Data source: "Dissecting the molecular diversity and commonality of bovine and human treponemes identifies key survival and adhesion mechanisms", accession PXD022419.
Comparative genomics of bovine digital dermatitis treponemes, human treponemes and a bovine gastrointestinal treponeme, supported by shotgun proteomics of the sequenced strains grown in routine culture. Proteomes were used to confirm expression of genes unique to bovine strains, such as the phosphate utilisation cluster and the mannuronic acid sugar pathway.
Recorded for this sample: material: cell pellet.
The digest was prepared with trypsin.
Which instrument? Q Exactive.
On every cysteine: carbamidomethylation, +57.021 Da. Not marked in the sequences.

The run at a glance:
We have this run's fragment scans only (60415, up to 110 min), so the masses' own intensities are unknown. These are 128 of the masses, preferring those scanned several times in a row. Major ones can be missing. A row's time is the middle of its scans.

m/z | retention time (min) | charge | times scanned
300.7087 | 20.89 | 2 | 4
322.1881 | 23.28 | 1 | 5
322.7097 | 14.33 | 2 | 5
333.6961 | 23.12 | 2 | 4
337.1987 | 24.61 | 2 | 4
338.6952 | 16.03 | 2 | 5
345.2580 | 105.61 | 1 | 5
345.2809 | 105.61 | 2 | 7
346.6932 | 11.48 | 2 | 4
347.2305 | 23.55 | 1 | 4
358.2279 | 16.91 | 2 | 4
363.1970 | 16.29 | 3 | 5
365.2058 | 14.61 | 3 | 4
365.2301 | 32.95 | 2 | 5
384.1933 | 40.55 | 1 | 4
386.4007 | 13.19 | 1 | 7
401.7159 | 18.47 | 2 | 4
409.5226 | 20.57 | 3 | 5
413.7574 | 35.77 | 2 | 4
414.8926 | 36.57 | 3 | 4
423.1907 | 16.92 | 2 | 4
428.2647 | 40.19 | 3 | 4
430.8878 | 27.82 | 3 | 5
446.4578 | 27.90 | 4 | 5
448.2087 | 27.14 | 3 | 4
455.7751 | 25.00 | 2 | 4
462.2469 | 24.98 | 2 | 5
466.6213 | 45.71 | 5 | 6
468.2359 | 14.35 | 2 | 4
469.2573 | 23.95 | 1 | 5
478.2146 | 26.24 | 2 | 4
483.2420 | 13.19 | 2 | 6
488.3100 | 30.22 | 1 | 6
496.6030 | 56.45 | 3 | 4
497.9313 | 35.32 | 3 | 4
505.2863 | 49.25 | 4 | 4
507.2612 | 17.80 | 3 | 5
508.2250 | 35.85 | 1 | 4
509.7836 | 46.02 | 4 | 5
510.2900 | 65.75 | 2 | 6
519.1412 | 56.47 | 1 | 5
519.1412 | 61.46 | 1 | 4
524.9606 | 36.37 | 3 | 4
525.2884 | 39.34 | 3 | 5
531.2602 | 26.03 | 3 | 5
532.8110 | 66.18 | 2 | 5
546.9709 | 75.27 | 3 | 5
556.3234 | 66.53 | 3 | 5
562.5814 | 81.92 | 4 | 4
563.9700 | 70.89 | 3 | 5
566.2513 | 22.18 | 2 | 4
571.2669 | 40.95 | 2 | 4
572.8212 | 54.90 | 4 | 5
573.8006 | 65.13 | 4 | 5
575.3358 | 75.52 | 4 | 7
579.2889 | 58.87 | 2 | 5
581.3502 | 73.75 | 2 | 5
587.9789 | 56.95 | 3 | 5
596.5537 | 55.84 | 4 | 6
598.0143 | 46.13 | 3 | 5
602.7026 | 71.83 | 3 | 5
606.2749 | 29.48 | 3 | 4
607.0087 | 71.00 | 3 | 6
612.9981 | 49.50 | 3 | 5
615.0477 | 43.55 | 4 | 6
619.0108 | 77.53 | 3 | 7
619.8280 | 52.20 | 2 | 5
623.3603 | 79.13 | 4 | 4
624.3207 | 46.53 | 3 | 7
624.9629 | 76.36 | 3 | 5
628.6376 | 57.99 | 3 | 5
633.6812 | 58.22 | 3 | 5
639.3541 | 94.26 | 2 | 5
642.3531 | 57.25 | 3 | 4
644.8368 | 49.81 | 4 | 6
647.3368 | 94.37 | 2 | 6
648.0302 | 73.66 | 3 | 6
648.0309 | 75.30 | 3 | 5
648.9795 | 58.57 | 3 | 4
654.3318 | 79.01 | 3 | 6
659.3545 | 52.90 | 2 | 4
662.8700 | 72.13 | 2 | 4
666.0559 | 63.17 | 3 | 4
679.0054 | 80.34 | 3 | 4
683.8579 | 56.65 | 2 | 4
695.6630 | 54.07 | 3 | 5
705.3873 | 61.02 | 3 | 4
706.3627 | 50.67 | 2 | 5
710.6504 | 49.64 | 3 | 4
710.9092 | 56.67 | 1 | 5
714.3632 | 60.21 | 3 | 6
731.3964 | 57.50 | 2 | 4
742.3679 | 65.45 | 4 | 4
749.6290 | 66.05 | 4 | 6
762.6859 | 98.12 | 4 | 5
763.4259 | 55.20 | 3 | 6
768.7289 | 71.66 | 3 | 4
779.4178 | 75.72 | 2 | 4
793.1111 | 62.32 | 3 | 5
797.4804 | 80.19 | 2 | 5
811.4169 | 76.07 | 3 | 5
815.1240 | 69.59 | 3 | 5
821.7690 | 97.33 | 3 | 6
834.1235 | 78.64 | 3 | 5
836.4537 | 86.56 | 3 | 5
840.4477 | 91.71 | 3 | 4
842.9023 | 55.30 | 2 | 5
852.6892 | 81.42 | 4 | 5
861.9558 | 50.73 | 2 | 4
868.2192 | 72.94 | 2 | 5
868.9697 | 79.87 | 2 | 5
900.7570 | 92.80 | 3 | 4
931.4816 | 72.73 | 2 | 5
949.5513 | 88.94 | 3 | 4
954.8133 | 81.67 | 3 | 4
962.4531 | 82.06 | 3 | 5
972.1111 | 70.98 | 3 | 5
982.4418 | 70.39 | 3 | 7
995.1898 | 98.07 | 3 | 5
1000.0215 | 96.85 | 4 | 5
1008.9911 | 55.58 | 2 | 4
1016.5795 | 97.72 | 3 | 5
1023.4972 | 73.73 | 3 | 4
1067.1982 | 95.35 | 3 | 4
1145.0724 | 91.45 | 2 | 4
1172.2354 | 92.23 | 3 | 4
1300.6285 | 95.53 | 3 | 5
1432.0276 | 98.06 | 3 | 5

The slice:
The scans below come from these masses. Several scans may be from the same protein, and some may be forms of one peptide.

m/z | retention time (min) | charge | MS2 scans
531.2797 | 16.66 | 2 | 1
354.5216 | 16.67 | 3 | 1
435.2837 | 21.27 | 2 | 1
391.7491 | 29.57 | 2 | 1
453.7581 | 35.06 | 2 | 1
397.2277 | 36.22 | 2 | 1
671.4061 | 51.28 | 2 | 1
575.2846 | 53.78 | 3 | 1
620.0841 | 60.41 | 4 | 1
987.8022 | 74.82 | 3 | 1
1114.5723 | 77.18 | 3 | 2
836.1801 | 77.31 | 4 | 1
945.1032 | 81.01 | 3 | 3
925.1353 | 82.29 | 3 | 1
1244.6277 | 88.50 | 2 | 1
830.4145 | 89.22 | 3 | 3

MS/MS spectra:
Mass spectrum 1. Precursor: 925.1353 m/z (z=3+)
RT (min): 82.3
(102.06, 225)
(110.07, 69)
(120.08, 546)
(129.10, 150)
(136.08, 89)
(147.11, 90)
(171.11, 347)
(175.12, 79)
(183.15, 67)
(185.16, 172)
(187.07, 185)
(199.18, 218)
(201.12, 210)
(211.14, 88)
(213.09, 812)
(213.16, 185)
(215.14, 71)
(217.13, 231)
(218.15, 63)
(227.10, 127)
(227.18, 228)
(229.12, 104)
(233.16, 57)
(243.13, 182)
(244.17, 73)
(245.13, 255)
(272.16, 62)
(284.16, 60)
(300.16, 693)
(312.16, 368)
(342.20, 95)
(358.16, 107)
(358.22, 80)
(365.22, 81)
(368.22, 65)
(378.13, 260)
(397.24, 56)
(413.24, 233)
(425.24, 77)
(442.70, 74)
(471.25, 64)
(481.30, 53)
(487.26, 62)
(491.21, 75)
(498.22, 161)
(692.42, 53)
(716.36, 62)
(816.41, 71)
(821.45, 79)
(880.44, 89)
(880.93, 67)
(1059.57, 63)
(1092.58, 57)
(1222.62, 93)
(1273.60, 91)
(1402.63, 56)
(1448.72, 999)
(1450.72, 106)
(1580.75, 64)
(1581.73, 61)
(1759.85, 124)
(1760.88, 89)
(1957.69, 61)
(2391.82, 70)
Match: ADPDVILLDLEMPEMNGVEFLKER
Est. probability: 0.90
Other possibilities: none
Source protein: Protein-glutamate methylesterase/protein-glutamine glutaminase (cheB, A0A0B7GRT4, Treponema phagedenis)
Peak assignments: 175.12 -> y(1) | 692.42 -> y(5) | 821.45 -> y(6) | 1222.62 -> y(10) | 1448.72 -> y(12) | 187.07 -> b(2) | 498.22 -> b(5) | 716.36 -> y(12)-NH3²⁺ | 312.16 -> internal PDV | 342.20 -> internal LLD | 358.16 -> internal DLE | 425.24 -> internal PDVI | 471.25 -> internal LDLE | 102.06 -> imm E | 120.08 -> imm F

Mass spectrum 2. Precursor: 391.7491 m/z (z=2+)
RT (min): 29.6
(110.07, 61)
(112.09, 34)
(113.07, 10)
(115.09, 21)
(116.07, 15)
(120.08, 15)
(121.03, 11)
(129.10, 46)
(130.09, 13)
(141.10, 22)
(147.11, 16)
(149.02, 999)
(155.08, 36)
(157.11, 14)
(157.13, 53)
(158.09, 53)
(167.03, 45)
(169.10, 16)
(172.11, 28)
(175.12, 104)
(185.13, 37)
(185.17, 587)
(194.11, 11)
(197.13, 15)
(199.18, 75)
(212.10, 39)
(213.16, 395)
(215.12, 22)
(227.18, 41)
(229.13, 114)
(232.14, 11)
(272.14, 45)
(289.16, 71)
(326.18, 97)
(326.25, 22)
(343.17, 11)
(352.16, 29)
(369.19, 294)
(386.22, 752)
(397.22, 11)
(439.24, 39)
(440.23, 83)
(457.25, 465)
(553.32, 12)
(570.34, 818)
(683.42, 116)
Match: VLIAPGGR
Est. probability: 0.99
Other possibilities: none
Source protein: Protein-glutamate methylesterase/protein-glutamine glutaminase (cheB, A0A0B7GRT4, Treponema phagedenis)
Peak assignments: 175.12 -> y(1) | 232.14 -> y(2) | 289.16 -> y(3) | 386.22 -> y(4) | 457.25 -> y(5) | 229.13 -> y(5)²⁺ | 570.34 -> y(6) | 683.42 -> y(7) | 213.16 -> b(2) | 326.25 -> b(3) | 157.11 -> y(1)-H2O | 158.09 -> y(1)-NH3 | 215.12 -> y(2)-NH3 | 272.14 -> y(3)-NH3 | 369.19 -> y(4)-NH3 | 440.23 -> y(5)-NH3 | 553.32 -> y(6)-NH3 | 185.17 -> a(2) | 141.10 -> internal AP-CO | 155.08 -> internal PG | 157.13 -> internal IA-CO | 169.10 -> internal AP | 185.13 -> internal IA | 199.18 -> internal LI-CO | 212.10 -> internal PGG | 227.18 -> internal LI | 112.09 -> imm R-NH3

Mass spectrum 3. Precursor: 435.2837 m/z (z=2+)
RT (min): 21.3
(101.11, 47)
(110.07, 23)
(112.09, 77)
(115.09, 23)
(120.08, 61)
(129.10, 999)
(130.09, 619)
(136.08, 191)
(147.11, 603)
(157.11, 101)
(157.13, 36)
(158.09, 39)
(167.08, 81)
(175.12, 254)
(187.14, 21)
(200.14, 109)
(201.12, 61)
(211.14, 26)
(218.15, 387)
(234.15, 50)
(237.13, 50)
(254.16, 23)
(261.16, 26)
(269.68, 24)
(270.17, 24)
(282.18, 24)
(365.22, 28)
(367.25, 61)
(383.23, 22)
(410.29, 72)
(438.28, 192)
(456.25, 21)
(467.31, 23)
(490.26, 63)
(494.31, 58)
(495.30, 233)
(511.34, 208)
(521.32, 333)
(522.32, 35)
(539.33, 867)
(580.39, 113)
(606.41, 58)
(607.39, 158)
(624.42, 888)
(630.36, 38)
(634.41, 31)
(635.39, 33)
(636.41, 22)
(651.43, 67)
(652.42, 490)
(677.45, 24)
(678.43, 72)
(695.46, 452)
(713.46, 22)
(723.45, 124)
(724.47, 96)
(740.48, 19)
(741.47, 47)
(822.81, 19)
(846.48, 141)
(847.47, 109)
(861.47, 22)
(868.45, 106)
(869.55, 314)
Match: RPLATIAK
Est. probability: 0.99
Other possibilities: none
Source protein: Protein-glutamate methylesterase/protein-glutamine glutaminase (cheB, A0A0B7GRT4, Treponema phagedenis)
Peak assignments: 147.11 -> y(1) | 218.15 -> y(2) | 713.46 -> y(7) | 254.16 -> b(2) | 367.25 -> b(3) | 438.28 -> b(4) | 539.33 -> b(5) | 270.17 -> b(5)²⁺ | 652.42 -> b(6) | 723.45 -> b(7) | 129.10 -> y(1)-H2O | 130.09 -> y(1)-NH3 | 200.14 -> y(2)-H2O | 201.12 -> y(2)-NH3 | 237.13 -> b(2)-NH3 | 521.32 -> b(5)-H2O | 261.16 -> b(5)-H2O²⁺ | 634.41 -> b(6)-H2O | 635.39 -> b(6)-NH3 | 410.29 -> a(4) | 511.34 -> a(5) | 624.42 -> a(6) | 695.46 -> a(7) | 869.55 -> precursor | 211.14 -> internal PL | 282.18 -> internal PLA | 383.23 -> internal PLAT | 101.11 -> imm K | 112.09 -> imm R-NH3

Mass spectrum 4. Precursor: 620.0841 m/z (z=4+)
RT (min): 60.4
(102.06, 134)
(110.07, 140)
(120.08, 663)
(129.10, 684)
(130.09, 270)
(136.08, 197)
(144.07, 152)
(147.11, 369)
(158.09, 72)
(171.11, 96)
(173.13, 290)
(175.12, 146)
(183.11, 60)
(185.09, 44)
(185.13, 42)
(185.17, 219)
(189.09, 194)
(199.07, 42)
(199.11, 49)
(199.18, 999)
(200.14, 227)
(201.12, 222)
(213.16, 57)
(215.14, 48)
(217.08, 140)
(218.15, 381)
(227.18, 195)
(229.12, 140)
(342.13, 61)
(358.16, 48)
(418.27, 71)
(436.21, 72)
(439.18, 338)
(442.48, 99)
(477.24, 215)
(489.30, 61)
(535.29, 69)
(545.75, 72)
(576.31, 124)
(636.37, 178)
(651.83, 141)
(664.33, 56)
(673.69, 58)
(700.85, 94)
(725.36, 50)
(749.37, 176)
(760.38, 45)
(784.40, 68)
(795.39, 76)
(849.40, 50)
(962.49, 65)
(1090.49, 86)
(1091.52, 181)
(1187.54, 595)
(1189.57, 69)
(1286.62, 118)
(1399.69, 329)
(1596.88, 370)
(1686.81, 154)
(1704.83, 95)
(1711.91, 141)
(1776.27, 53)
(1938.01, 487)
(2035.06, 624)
Match: IIDTPPEN[Deamidated]GHRPSVDVLFASIAK
Est. probability: 0.70
Other possibilities: none
Source protein: Protein-glutamate methylesterase/protein-glutamine glutaminase (cheB, A0A0B7GRT4, Treponema phagedenis), if the peptide is right
Peak assignments: 147.11 -> y(1) | 218.15 -> y(2) | 418.27 -> y(4) | 489.30 -> y(5) | 636.37 -> y(6) | 1596.88 -> y(15) | 1711.91 -> y(16) | 1938.01 -> y(18) | 2035.06 -> y(19) | 227.18 -> b(2) | 129.10 -> y(1)-H2O | 130.09 -> y(1)-NH3 | 200.14 -> y(2)-H2O | 201.12 -> y(2)-NH3 | 749.37 -> b(14)-NH3²⁺ | 199.18 -> a(2) | 171.11 -> internal TP-CO | 185.09 -> internal PS | 185.13 -> internal IA | 185.17 -> internal VL-CO | 189.09 -> internal DT-CO | 199.07 -> internal DT-H2O | 199.11 -> internal TP | 213.16 -> internal VL | 217.08 -> internal DT | 229.12 -> internal ID | 342.13 -> internal PEN[Deamidated] | 439.18 -> internal PPEN[Deamidated] | 102.06 -> imm E | 110.07 -> imm H | 120.08 -> imm F

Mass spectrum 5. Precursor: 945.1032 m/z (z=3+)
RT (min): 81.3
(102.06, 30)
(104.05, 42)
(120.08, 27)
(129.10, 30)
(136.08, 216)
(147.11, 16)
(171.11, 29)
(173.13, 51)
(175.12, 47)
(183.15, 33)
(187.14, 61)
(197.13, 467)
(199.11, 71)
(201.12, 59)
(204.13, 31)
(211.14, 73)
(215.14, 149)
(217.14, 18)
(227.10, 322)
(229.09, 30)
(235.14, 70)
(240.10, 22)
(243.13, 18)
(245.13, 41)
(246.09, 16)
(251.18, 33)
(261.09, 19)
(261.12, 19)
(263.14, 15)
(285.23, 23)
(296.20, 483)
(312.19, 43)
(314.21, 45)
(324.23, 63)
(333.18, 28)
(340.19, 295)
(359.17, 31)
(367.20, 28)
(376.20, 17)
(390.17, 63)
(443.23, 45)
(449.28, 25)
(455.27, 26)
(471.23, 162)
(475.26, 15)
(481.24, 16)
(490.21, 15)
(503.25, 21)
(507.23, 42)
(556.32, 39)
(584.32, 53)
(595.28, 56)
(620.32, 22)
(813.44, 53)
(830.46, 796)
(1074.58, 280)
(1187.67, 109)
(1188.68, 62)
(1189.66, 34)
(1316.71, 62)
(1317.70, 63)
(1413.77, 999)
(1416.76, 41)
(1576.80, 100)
Match: VAYDMGGVMEQVSLENMAEAINNYGK
Est. probability: 0.60
Other possibilities: none
Source protein: Protein-glutamate methylesterase/protein-glutamine glutaminase (cheB, A0A0B7GRT4, Treponema phagedenis), if the peptide is right
Peak assignments: 147.11 -> y(1) | 204.13 -> y(2) | 367.20 -> y(3) | 481.24 -> y(4) | 595.28 -> y(5) | 171.11 -> b(2) | 129.10 -> y(1)-H2O | 102.06 -> imm E | 104.05 -> imm M | 136.08 -> imm Y
Probable second peptide in the scan: ITVYPEIMIPLIMNSR, 2+, precursor 945.52. Ions: 175.12 -> y(1) | 215.14 -> b(2) | 314.21 -> b(3) | 376.20 -> y(3) | 507.23 -> y(4) | 620.32 -> y(5) | 830.46 -> y(7) | 1074.58 -> y(9) | 1187.67 -> y(10) | 1316.71 -> y(11) | 1413.77 -> y(12)

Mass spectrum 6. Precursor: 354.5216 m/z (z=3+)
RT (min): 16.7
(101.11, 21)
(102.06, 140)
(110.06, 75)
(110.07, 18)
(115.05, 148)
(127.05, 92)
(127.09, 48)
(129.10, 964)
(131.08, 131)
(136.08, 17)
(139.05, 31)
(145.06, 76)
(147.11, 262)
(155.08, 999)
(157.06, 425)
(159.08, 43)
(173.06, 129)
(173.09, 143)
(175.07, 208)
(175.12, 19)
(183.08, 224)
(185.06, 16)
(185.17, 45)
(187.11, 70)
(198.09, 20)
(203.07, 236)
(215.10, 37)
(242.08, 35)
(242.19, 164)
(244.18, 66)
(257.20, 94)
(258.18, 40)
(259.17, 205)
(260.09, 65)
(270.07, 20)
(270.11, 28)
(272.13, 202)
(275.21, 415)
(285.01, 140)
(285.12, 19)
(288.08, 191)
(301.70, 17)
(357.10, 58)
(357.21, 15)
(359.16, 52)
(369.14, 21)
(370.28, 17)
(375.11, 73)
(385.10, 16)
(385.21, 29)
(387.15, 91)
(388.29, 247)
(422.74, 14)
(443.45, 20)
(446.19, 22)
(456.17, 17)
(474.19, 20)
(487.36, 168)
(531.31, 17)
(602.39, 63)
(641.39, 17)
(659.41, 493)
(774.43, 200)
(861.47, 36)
Match: EASDGDVIKK
Est. probability: 0.99
Other possibilities: none
Source protein: Protein-glutamate methylesterase/protein-glutamine glutaminase (cheB, A0A0B7GRT4, Treponema phagedenis)
Peak assignments: 147.11 -> y(1) | 275.21 -> y(2) | 388.29 -> y(3) | 487.36 -> y(4) | 244.18 -> y(4)²⁺ | 602.39 -> y(5) | 301.70 -> y(5)²⁺ | 659.41 -> y(6) | 774.43 -> y(7) | 861.47 -> y(8) | 129.10 -> y(1)-H2O | 257.20 -> y(2)-H2O | 258.18 -> y(2)-NH3 | 370.28 -> y(3)-H2O | 183.08 -> b(2)-H2O | 270.11 -> b(3)-H2O | 102.06 -> a(1) | 173.09 -> a(2) | 242.08 -> internal SDG-H2O | 260.09 -> internal SDG | 272.13 -> internal GDV | 288.08 -> internal DGD | 375.11 -> internal SDGD | 385.21 -> internal GDVI | 387.15 -> internal DGDV | 101.11 -> imm K

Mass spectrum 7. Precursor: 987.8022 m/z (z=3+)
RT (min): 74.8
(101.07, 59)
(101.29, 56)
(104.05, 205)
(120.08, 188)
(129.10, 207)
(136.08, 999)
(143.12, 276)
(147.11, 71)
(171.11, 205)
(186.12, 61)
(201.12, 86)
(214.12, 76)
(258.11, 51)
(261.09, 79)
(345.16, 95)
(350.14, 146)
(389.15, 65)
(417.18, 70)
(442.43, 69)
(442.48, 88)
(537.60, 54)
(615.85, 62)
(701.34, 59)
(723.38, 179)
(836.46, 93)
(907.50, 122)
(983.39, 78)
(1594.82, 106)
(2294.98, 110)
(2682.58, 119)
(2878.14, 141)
Match: VAYDMGGVMEQVSLENMAEAINNYGKK
Est. probability: 0.60
Other possibilities: none
Source protein: Protein-glutamate methylesterase/protein-glutamine glutaminase (cheB, A0A0B7GRT4, Treponema phagedenis), if the peptide is right
Peak assignments: 147.11 -> y(1) | 723.38 -> y(6) | 836.46 -> y(7) | 907.50 -> y(8) | 171.11 -> b(2) | 129.10 -> y(1)-H2O | 143.12 -> a(2) | 186.12 -> internal GK | 201.12 -> internal SL | 214.12 -> internal GGV | 258.11 -> internal EQ | 261.09 -> internal ME | 345.16 -> internal MGGV | 350.14 -> internal AYD | 389.15 -> internal MEQ | 417.18 -> internal GVME | 101.07 -> imm Q | 104.05 -> imm M | 136.08 -> imm Y

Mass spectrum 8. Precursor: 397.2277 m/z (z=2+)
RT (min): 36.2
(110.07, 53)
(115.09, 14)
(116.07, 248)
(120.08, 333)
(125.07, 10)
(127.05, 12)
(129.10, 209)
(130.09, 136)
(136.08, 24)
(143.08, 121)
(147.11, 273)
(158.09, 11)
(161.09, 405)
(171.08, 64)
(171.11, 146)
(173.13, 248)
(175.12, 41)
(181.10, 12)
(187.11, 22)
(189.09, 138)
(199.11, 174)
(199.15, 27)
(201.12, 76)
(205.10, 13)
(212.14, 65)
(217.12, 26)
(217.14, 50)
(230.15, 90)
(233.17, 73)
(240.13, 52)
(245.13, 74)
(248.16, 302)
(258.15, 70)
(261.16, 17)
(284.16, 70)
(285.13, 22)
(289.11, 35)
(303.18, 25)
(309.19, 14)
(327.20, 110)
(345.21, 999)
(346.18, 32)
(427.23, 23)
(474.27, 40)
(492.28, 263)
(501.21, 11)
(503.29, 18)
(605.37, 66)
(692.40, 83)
Match: TSLFPTK
Est. probability: 0.99
Other possibilities: none
Source protein: Protein-glutamate methylesterase/protein-glutamine glutaminase (cheB, A0A0B7GRT4, Treponema phagedenis)
Peak assignments: 147.11 -> y(1) | 248.16 -> y(2) | 345.21 -> y(3) | 492.28 -> y(4) | 605.37 -> y(5) | 692.40 -> y(6) | 189.09 -> b(2) | 129.10 -> y(1)-H2O | 130.09 -> y(1)-NH3 | 230.15 -> y(2)-H2O | 327.20 -> y(3)-H2O | 474.27 -> y(4)-H2O | 171.08 -> b(2)-H2O | 284.16 -> b(3)-H2O | 161.09 -> a(2) | 171.11 -> internal PT-CO | 173.13 -> internal SL-CO | 181.10 -> internal PT-H2O | 199.11 -> internal PT | 201.12 -> internal SL | 233.17 -> internal LF-CO | 245.13 -> internal FP | 261.16 -> internal LF | 346.18 -> internal FPT | 120.08 -> imm F

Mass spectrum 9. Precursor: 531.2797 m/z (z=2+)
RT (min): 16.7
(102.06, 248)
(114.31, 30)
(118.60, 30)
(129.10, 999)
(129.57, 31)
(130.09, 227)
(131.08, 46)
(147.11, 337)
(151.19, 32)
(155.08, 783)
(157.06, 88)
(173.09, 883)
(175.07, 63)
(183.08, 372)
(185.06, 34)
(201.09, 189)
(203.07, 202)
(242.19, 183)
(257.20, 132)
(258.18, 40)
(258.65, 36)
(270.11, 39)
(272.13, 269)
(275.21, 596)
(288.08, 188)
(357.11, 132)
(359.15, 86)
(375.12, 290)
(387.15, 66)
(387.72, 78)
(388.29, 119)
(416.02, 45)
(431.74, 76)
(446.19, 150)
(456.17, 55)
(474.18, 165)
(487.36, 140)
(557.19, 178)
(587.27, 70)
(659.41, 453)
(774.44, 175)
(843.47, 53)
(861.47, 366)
Same neutral mass as scan 6, in a different charge state and at about the same time. Shared peaks include that scan's y(1), y(2), y(3), y(4), y(6), y(7) and y(8).
Match: EASDGDVIKK
Est. probability: 0.99
Other possibilities: none
Source protein: Protein-glutamate methylesterase/protein-glutamine glutaminase (cheB, A0A0B7GRT4, Treponema phagedenis)
Peak assignments: 147.11 -> y(1) | 275.21 -> y(2) | 388.29 -> y(3) | 487.36 -> y(4) | 659.41 -> y(6) | 774.44 -> y(7) | 387.72 -> y(7)²⁺ | 861.47 -> y(8) | 201.09 -> b(2) | 129.10 -> y(1)-H2O | 130.09 -> y(1)-NH3 | 257.20 -> y(2)-H2O | 258.18 -> y(2)-NH3 | 843.47 -> y(8)-H2O | 183.08 -> b(2)-H2O | 270.11 -> b(3)-H2O | 557.19 -> b(6)-H2O | 102.06 -> a(1) | 173.09 -> a(2) | 175.07 -> internal SD-CO | 185.06 -> internal SD-H2O | 203.07 -> internal SD | 242.19 -> internal IK | 272.13 -> internal GDV | 288.08 -> internal DGD | 375.12 -> internal SDGD | 387.15 -> internal DGDV

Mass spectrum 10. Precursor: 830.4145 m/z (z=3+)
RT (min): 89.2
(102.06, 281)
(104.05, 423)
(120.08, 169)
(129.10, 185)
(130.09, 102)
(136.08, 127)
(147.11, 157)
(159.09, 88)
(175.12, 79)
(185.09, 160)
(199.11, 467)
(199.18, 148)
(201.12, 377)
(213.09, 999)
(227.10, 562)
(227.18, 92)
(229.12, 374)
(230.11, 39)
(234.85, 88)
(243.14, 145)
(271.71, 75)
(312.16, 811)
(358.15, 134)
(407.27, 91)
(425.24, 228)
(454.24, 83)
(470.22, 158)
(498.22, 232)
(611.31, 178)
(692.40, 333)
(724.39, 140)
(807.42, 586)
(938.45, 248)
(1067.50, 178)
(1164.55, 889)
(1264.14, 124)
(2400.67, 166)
Compared with scan 1, this peptide measures about 284.16 Da lighter. Recurring here: scan 1's b(5). Moved by the same mass: that scan's y(10) to 938.45 (y(8) here), y(12) to 1164.55 (y(10) here).
Match: ADPDVILLDLEMPEMN[Deamidated]GVEFLK
Est. probability: 0.90
Other possibilities: none
Source protein: Protein-glutamate methylesterase/protein-glutamine glutaminase (cheB, A0A0B7GRT4, Treponema phagedenis)
Peak assignments: 147.11 -> y(1) | 407.27 -> y(3) | 692.40 -> y(6) | 807.42 -> y(7) | 938.45 -> y(8) | 1067.50 -> y(9) | 1164.55 -> y(10) | 498.22 -> b(5) | 611.31 -> b(6) | 724.39 -> b(7) | 129.10 -> y(1)-H2O | 130.09 -> y(1)-NH3 | 470.22 -> a(5) | 312.16 -> internal PDV | 425.24 -> internal PDVI | 102.06 -> imm E | 104.05 -> imm M | 120.08 -> imm F

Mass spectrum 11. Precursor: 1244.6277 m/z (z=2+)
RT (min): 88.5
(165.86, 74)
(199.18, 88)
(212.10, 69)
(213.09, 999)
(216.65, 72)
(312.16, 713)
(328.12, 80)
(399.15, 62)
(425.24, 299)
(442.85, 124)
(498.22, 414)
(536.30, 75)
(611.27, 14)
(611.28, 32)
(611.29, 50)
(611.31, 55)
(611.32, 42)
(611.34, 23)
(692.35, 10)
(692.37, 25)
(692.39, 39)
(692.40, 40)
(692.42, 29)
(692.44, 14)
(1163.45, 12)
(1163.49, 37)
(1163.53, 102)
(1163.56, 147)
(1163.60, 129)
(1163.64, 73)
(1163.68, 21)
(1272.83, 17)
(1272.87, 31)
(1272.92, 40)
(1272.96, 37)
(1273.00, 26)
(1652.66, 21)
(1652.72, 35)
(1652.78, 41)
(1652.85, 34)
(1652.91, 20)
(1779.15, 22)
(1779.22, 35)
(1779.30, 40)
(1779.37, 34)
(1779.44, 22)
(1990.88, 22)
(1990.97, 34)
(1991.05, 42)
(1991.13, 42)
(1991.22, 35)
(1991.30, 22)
Against scan 10, the neutral mass is about 0.98 Da lighter. Recurring here: that scan's b(5), b(6) and y(6). Moved by the same mass: that scan's y(10) to 1163.56.
Match: ADPDVILLDLEMPEMNGVEFLK
Est. probability: 0.90
Other possibilities: none
Source protein: Protein-glutamate methylesterase/protein-glutamine glutaminase (cheB, A0A0B7GRT4, Treponema phagedenis)
Peak assignments: 536.30 -> y(4) | 692.40 -> y(6) | 1163.56 -> y(10) | 1991.05 -> y(17) | 399.15 -> b(4) | 498.22 -> b(5) | 611.31 -> b(6)

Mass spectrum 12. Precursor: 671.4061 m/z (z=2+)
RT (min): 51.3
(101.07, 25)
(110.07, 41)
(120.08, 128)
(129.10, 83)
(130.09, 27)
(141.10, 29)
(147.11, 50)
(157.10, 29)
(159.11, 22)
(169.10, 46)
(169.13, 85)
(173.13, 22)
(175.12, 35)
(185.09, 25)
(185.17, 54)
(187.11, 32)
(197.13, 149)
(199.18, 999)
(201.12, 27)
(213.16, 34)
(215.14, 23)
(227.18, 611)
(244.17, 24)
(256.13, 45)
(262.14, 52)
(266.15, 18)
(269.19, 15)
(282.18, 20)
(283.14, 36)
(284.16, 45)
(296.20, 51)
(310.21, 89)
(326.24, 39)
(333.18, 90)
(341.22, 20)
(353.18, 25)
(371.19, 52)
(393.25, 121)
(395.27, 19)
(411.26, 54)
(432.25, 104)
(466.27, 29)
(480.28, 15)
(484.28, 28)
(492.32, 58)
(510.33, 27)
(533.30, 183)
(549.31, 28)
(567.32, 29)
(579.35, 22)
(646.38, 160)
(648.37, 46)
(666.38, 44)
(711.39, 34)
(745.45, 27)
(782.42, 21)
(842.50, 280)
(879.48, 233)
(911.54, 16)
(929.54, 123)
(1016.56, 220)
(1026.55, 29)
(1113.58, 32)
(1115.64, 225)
Match: IIVSSPVLTVADK
Est. probability: 0.99
Other possibilities: none
Source protein: Protein-glutamate methylesterase/protein-glutamine glutaminase (cheB, A0A0B7GRT4, Treponema phagedenis)
Peak assignments: 147.11 -> y(1) | 262.14 -> y(2) | 333.18 -> y(3) | 432.25 -> y(4) | 533.30 -> y(5) | 646.38 -> y(6) | 745.45 -> y(7) | 842.50 -> y(8) | 929.54 -> y(9) | 1016.56 -> y(10) | 1115.64 -> y(11) | 227.18 -> b(2) | 326.24 -> b(3) | 129.10 -> y(1)-H2O | 130.09 -> y(1)-NH3 | 395.27 -> b(4)-H2O | 579.35 -> b(6)-H2O | 199.18 -> a(2) | 159.11 -> internal VS-CO | 169.10 -> internal VS-H2O | 169.13 -> internal PV-CO | 173.13 -> internal TV-CO | 185.09 -> internal SP | 185.17 -> internal IV-CO | 187.11 -> internal VS | 197.13 -> internal PV | 201.12 -> internal TV | 213.16 -> internal IV | 215.14 -> internal LT | 266.15 -> internal SPV-H2O | 284.16 -> internal SPV | 310.21 -> internal PVL | 371.19 -> internal VSSP | 411.26 -> internal PVLT | 510.33 -> internal PVLTV
Probable second peptide in the scan: VGLNFSPGQSFPASQAHLR, 3+, precursor 671.68. Ions: 157.10 -> b(2) | 175.12 -> y(1) | 711.39 -> y(6) | 782.42 -> y(7) | 879.48 -> y(8) | 1026.55 -> y(9) | 1113.58 -> y(10)

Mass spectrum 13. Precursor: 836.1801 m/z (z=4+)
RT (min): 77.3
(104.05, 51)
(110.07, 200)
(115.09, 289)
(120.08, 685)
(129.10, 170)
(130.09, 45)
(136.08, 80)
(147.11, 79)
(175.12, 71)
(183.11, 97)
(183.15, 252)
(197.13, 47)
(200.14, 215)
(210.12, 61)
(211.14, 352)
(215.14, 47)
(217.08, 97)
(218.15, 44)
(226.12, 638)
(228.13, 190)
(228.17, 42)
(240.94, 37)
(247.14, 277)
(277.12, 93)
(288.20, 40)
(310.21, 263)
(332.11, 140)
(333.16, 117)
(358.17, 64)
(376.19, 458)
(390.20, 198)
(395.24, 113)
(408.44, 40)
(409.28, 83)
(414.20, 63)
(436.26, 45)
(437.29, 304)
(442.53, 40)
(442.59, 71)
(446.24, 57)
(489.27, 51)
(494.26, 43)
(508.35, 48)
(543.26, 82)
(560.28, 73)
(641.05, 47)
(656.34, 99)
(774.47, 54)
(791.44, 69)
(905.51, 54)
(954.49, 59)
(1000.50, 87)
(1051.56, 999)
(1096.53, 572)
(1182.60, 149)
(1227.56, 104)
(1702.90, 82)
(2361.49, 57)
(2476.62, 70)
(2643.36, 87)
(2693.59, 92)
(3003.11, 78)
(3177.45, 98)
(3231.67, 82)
Match: QVFANISEDLPQPIVVVQHMPAGFTEEFAK
Est. probability: 0.90
Other possibilities: none
Source protein: Protein-glutamate methylesterase/protein-glutamine glutaminase (cheB, A0A0B7GRT4, Treponema phagedenis)
Peak assignments: 147.11 -> y(1) | 218.15 -> y(2) | 183.11 -> y(3)²⁺ | 494.26 -> y(4) | 1096.53 -> y(10) | 1227.56 -> y(11) | 228.13 -> b(2) | 446.24 -> b(4) | 560.28 -> b(5) | 129.10 -> y(1)-H2O | 130.09 -> y(1)-NH3 | 210.12 -> b(2)-H2O | 358.17 -> b(3)-NH3 | 543.26 -> b(5)-NH3 | 656.34 -> b(6)-NH3 | 200.14 -> a(2) | 226.12 -> internal PAG | 310.21 -> internal PIV | 332.11 -> internal SED | 333.16 -> internal FAN | 409.28 -> internal PIVV | 436.26 -> internal LPQP | 508.35 -> internal PIVVV | 104.05 -> imm M | 110.07 -> imm H | 120.08 -> imm F
Probable second peptide in the scan: VFELMPYGEGFLLR, 2+, precursor 835.94. Ions: 175.12 -> y(1) | 247.14 -> b(2) | 288.20 -> y(2) | 376.19 -> b(3) | 489.27 -> b(4) | 791.44 -> y(7) | 1051.56 -> y(9) | 1182.60 -> y(10)

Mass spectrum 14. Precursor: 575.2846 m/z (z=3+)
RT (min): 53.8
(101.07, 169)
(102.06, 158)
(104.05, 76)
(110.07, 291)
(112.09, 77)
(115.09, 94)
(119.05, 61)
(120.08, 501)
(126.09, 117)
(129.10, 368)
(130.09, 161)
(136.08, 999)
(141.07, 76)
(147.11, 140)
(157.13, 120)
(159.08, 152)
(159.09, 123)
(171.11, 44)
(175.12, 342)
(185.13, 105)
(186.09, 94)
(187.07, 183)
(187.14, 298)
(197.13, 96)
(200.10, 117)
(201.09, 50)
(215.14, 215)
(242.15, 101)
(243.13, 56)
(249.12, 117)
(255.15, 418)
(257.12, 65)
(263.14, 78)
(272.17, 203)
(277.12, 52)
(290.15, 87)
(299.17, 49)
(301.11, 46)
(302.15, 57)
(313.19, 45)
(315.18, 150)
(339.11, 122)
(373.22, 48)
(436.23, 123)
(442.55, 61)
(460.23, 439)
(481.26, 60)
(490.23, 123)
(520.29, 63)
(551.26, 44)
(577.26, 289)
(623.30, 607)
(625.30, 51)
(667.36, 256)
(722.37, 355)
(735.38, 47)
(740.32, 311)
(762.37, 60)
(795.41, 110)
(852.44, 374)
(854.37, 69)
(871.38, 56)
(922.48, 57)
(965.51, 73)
Match: TIGQDEASSIVYGMPR
Est. probability: 0.90
Other possibilities: none
Source protein: Protein-glutamate methylesterase/protein-glutamine glutaminase (cheB, A0A0B7GRT4, Treponema phagedenis)
Peak assignments: 175.12 -> y(1) | 272.17 -> y(2) | 460.23 -> y(4) | 623.30 -> y(5) | 722.37 -> y(6) | 922.48 -> y(8) | 215.14 -> b(2) | 255.15 -> y(2)-NH3 | 197.13 -> b(2)-H2O | 871.38 -> b(9)-H2O | 187.14 -> a(2) | 299.17 -> internal IGQ | 301.11 -> internal GQD | 101.07 -> imm Q | 102.06 -> imm E | 104.05 -> imm M | 112.09 -> imm R-NH3 | 136.08 -> imm Y

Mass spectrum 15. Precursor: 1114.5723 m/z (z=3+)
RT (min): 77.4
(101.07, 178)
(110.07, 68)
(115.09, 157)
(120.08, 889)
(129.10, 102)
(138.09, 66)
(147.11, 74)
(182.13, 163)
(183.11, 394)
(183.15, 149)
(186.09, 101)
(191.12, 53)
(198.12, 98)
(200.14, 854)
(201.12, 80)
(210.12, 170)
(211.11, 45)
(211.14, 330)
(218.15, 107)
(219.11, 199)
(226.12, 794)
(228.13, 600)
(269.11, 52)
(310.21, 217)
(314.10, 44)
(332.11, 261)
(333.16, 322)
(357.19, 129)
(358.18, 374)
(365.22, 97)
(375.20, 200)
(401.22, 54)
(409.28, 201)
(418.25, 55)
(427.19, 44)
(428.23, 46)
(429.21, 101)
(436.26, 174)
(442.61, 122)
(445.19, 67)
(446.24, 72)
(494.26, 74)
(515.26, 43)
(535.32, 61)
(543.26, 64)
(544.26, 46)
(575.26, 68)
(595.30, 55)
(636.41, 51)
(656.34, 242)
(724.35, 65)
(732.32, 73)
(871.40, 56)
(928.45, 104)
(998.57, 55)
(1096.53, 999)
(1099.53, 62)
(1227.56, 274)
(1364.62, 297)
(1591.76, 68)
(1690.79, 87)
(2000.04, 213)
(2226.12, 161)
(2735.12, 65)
Same neutral mass as scan 13, in a different charge state and at about the same time. Recurring here: that scan's b(2), b(4), y(1), y(2), y(3)²⁺, y(4), y(10) and y(11).
Match: QVFANISEDLPQPIVVVQHMPAGFTEEFAK
Est. probability: 0.99
Other possibilities: none
Source protein: Protein-glutamate methylesterase/protein-glutamine glutaminase (cheB, A0A0B7GRT4, Treponema phagedenis)
Peak assignments: 147.11 -> y(1) | 218.15 -> y(2) | 365.22 -> y(3) | 183.11 -> y(3)²⁺ | 494.26 -> y(4) | 724.35 -> y(6) | 928.45 -> y(8) | 1096.53 -> y(10) | 1227.56 -> y(11) | 1364.62 -> y(12) | 1591.76 -> y(14) | 2000.04 -> y(18) | 228.13 -> b(2) | 375.20 -> b(3) | 446.24 -> b(4) | 129.10 -> y(1)-H2O | 201.12 -> y(2)-NH3 | 210.12 -> b(2)-H2O | 211.11 -> b(2)-NH3 | 357.19 -> b(3)-H2O | 358.18 -> b(3)-NH3 | 428.23 -> b(4)-H2O | 429.21 -> b(4)-NH3 | 543.26 -> b(5)-NH3 | 656.34 -> b(6)-NH3 | 1099.53 -> b(10)-H2O | 101.07 -> a(1) | 200.14 -> a(2) | 418.25 -> a(4) | 183.15 -> internal LP-CO | 186.09 -> internal AN | 191.12 -> internal FA-CO | 198.12 -> internal PQ-CO | 211.14 -> internal LP | 219.11 -> internal FA | 226.12 -> internal PQ | 269.11 -> internal HM | 310.21 -> internal PIV | 314.10 -> internal SED-H2O | 332.11 -> internal SED | 333.16 -> internal FAN | 409.28 -> internal PIVV | 436.26 -> internal LPQP | 445.19 -> internal ISED | 535.32 -> internal PQPIV | 636.41 -> internal PIVVVQ | 110.07 -> imm H | 120.08 -> imm F

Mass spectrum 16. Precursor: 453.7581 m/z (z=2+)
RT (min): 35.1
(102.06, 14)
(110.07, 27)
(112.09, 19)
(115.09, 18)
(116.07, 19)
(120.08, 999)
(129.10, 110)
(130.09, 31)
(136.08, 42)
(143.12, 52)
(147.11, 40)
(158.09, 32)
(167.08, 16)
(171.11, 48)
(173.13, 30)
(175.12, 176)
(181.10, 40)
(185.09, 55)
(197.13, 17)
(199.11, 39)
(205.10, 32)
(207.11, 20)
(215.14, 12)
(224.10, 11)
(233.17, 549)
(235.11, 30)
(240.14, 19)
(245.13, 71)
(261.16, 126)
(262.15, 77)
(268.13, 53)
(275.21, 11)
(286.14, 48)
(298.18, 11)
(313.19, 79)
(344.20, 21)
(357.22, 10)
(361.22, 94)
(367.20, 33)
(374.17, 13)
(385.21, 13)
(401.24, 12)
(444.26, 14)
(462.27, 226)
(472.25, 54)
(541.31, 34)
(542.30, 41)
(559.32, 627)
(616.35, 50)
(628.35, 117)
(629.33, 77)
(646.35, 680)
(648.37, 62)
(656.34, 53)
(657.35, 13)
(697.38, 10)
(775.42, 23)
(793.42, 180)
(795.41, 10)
Match: LFSPTVSR
Est. probability: 0.99
Other possibilities: none
Source protein: Protein-glutamate methylesterase/protein-glutamine glutaminase (cheB, A0A0B7GRT4, Treponema phagedenis)
Peak assignments: 175.12 -> y(1) | 262.15 -> y(2) | 361.22 -> y(3) | 462.27 -> y(4) | 559.32 -> y(5) | 646.35 -> y(6) | 793.42 -> y(7) | 261.16 -> b(2) | 158.09 -> y(1)-NH3 | 245.13 -> y(2)-NH3 | 344.20 -> y(3)-NH3 | 444.26 -> y(4)-H2O | 541.31 -> y(5)-H2O | 542.30 -> y(5)-NH3 | 628.35 -> y(6)-H2O | 775.42 -> y(7)-H2O | 233.17 -> a(2) | 167.08 -> internal SP-H2O | 171.11 -> internal PT-CO | 181.10 -> internal PT-H2O | 185.09 -> internal SP | 199.11 -> internal PT | 207.11 -> internal FS-CO | 235.11 -> internal FS | 268.13 -> internal SPT-H2O | 286.14 -> internal SPT | 298.18 -> internal PTV | 385.21 -> internal SPTV | 112.09 -> imm R-NH3 | 120.08 -> imm F

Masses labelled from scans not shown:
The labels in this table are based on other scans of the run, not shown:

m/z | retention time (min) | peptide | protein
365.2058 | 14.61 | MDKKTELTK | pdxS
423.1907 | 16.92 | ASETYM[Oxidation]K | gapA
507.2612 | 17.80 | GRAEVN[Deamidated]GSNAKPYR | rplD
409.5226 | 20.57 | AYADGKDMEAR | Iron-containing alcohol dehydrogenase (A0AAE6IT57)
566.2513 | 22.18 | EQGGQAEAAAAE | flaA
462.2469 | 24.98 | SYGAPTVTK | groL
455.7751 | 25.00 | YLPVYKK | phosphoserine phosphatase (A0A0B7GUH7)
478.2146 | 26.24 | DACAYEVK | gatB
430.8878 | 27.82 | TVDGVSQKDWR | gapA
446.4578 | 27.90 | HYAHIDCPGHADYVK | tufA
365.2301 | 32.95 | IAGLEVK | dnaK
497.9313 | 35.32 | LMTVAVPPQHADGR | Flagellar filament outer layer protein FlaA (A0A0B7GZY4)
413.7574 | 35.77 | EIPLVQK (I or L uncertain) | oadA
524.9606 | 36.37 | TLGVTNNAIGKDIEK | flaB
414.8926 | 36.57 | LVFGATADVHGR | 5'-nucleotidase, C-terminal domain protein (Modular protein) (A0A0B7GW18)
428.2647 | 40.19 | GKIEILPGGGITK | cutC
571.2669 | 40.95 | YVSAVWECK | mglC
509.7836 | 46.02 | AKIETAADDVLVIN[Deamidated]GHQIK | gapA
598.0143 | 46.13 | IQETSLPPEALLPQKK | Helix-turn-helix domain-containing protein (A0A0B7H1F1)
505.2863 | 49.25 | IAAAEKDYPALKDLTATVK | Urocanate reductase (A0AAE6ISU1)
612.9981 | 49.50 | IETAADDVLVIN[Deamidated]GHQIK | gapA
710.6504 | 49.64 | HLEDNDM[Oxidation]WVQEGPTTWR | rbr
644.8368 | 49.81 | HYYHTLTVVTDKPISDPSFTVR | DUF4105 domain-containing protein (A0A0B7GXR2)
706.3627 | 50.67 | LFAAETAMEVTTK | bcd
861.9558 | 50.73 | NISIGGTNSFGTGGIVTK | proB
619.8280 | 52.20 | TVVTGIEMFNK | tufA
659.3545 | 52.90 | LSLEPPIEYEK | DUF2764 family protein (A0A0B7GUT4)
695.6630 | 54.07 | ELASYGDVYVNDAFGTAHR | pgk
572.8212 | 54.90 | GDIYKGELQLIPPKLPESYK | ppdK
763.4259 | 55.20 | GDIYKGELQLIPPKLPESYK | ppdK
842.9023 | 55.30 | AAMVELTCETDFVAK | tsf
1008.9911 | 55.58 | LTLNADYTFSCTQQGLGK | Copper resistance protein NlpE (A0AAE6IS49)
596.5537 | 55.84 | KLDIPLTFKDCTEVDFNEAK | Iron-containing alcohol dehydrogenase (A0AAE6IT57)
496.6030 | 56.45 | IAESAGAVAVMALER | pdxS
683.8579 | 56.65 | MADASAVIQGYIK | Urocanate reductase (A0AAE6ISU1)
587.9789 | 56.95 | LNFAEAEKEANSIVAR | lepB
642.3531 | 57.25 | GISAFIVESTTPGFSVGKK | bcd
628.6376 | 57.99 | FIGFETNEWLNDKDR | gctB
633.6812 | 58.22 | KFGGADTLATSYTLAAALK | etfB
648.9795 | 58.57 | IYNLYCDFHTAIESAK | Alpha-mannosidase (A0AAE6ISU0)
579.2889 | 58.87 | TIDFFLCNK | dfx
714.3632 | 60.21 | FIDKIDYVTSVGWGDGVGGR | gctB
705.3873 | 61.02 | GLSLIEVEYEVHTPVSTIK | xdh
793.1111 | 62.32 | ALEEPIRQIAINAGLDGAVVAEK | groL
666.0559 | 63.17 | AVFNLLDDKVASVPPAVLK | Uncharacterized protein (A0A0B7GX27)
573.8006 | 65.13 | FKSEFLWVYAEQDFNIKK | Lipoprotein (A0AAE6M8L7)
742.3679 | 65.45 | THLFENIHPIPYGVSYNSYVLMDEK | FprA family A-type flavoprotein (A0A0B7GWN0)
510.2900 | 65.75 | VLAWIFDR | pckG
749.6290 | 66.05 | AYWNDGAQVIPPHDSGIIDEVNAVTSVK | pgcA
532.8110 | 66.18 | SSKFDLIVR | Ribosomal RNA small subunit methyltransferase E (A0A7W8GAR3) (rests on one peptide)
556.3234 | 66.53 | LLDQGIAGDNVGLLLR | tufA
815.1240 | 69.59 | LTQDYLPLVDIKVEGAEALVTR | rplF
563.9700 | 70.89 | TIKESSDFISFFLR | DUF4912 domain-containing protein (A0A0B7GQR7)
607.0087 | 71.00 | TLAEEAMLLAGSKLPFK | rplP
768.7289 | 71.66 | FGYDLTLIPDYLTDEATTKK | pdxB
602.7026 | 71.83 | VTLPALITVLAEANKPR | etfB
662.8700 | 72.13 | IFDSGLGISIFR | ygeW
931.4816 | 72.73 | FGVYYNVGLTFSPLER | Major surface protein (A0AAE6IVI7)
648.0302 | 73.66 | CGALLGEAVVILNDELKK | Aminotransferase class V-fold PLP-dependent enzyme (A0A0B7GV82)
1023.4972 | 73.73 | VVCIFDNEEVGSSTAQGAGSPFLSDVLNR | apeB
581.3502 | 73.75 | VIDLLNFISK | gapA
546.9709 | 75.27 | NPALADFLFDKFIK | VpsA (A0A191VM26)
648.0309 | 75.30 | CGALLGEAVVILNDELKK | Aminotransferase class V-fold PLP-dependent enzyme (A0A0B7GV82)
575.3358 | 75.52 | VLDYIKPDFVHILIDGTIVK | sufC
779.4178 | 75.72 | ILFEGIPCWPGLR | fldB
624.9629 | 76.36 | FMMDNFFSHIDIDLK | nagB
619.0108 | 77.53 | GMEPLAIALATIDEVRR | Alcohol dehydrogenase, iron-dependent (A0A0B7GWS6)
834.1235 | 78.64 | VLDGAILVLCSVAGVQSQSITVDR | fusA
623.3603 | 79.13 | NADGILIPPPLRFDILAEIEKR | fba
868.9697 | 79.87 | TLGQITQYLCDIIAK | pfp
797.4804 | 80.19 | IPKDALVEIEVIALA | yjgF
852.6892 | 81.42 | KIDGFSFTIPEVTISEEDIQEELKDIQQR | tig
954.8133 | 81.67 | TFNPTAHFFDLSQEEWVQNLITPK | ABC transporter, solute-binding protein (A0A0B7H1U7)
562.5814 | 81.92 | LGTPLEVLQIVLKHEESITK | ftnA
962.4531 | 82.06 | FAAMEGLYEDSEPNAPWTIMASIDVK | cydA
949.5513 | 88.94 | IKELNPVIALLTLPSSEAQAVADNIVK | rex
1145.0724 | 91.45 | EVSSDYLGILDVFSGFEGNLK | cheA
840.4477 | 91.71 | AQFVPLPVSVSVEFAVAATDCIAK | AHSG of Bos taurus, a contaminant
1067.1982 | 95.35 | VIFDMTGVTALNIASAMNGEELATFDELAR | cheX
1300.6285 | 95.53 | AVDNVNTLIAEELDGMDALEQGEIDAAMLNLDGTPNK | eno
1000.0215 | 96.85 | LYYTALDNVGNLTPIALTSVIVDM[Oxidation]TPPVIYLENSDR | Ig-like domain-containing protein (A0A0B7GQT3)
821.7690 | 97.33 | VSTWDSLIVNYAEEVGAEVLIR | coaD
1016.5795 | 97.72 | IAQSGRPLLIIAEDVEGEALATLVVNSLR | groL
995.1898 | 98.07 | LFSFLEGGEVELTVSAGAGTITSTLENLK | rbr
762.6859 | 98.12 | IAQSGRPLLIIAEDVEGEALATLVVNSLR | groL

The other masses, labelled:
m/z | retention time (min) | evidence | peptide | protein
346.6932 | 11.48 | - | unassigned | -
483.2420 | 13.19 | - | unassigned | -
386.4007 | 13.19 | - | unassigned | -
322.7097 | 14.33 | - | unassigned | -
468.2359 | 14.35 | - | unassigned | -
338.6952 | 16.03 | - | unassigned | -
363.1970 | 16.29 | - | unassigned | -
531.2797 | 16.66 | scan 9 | EASDGDVIKK | cheB
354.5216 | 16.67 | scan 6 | EASDGDVIKK | cheB
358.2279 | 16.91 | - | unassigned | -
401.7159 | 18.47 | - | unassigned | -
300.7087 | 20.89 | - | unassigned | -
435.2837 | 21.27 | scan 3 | RPLATIAK | cheB
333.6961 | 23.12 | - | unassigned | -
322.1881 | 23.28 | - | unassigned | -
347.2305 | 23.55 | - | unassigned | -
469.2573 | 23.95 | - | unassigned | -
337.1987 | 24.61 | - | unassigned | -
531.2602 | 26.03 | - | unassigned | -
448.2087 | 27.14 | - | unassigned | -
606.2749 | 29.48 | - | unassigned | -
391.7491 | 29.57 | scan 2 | VLIAPGGR | cheB
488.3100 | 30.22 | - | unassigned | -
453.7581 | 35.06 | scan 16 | LFSPTVSR | cheB
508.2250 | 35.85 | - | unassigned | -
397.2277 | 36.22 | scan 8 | TSLFPTK | cheB
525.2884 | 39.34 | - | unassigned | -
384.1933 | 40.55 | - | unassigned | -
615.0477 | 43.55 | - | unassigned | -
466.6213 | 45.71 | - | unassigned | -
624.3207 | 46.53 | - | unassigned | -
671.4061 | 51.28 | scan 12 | IIVSSPVLTVADK | cheB
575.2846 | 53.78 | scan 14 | TIGQDEASSIVYGMPR | cheB
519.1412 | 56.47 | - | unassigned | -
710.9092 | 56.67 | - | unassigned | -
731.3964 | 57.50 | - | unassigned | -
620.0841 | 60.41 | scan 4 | IIDTPPEN[Deamidated]GHRPSVDVLFASIAK (uncertain) | cheB, if the peptide is right
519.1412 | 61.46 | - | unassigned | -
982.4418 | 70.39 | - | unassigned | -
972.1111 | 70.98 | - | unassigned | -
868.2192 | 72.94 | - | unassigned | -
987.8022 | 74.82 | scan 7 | VAYDMGGVMEQVSLENMAEAINNYGKK (uncertain) | cheB, if the peptide is right
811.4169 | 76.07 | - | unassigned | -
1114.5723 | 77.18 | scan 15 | QVFANISEDLPQPIVVVQHMPAGFTEEFAK | cheB
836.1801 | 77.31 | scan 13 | QVFANISEDLPQPIVVVQHMPAGFTEEFAK | cheB
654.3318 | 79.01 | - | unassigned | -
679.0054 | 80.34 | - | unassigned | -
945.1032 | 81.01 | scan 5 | VAYDMGGVMEQVSLENMAEAINNYGK (uncertain) | cheB, if the peptide is right
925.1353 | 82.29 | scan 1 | ADPDVILLDLEMPEMNGVEFLKER | cheB
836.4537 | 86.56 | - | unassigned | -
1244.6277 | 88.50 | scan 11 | ADPDVILLDLEMPEMNGVEFLK | cheB
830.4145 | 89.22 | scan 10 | ADPDVILLDLEMPEMN[Deamidated]GVEFLK | cheB
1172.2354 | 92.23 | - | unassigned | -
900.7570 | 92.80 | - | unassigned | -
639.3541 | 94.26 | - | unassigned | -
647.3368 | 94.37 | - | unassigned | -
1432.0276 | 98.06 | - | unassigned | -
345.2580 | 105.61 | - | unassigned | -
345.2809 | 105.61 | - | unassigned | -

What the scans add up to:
- Scans 1, 2, 3, 6, 8, 9, 10, 11, 12, 13, 14, 15 and 16: 10 peptides of Protein-glutamate methylesterase/protein-glutamine glutaminase (cheB, A0A0B7GRT4, Treponema phagedenis). These scans cover residues 22-34, 48-71, 154-161, 166-172, 203-232, 244-253, 256-263, 270-277 and 332-347 of its 376 residues. Scans 4, 5 and 7 may belong here too.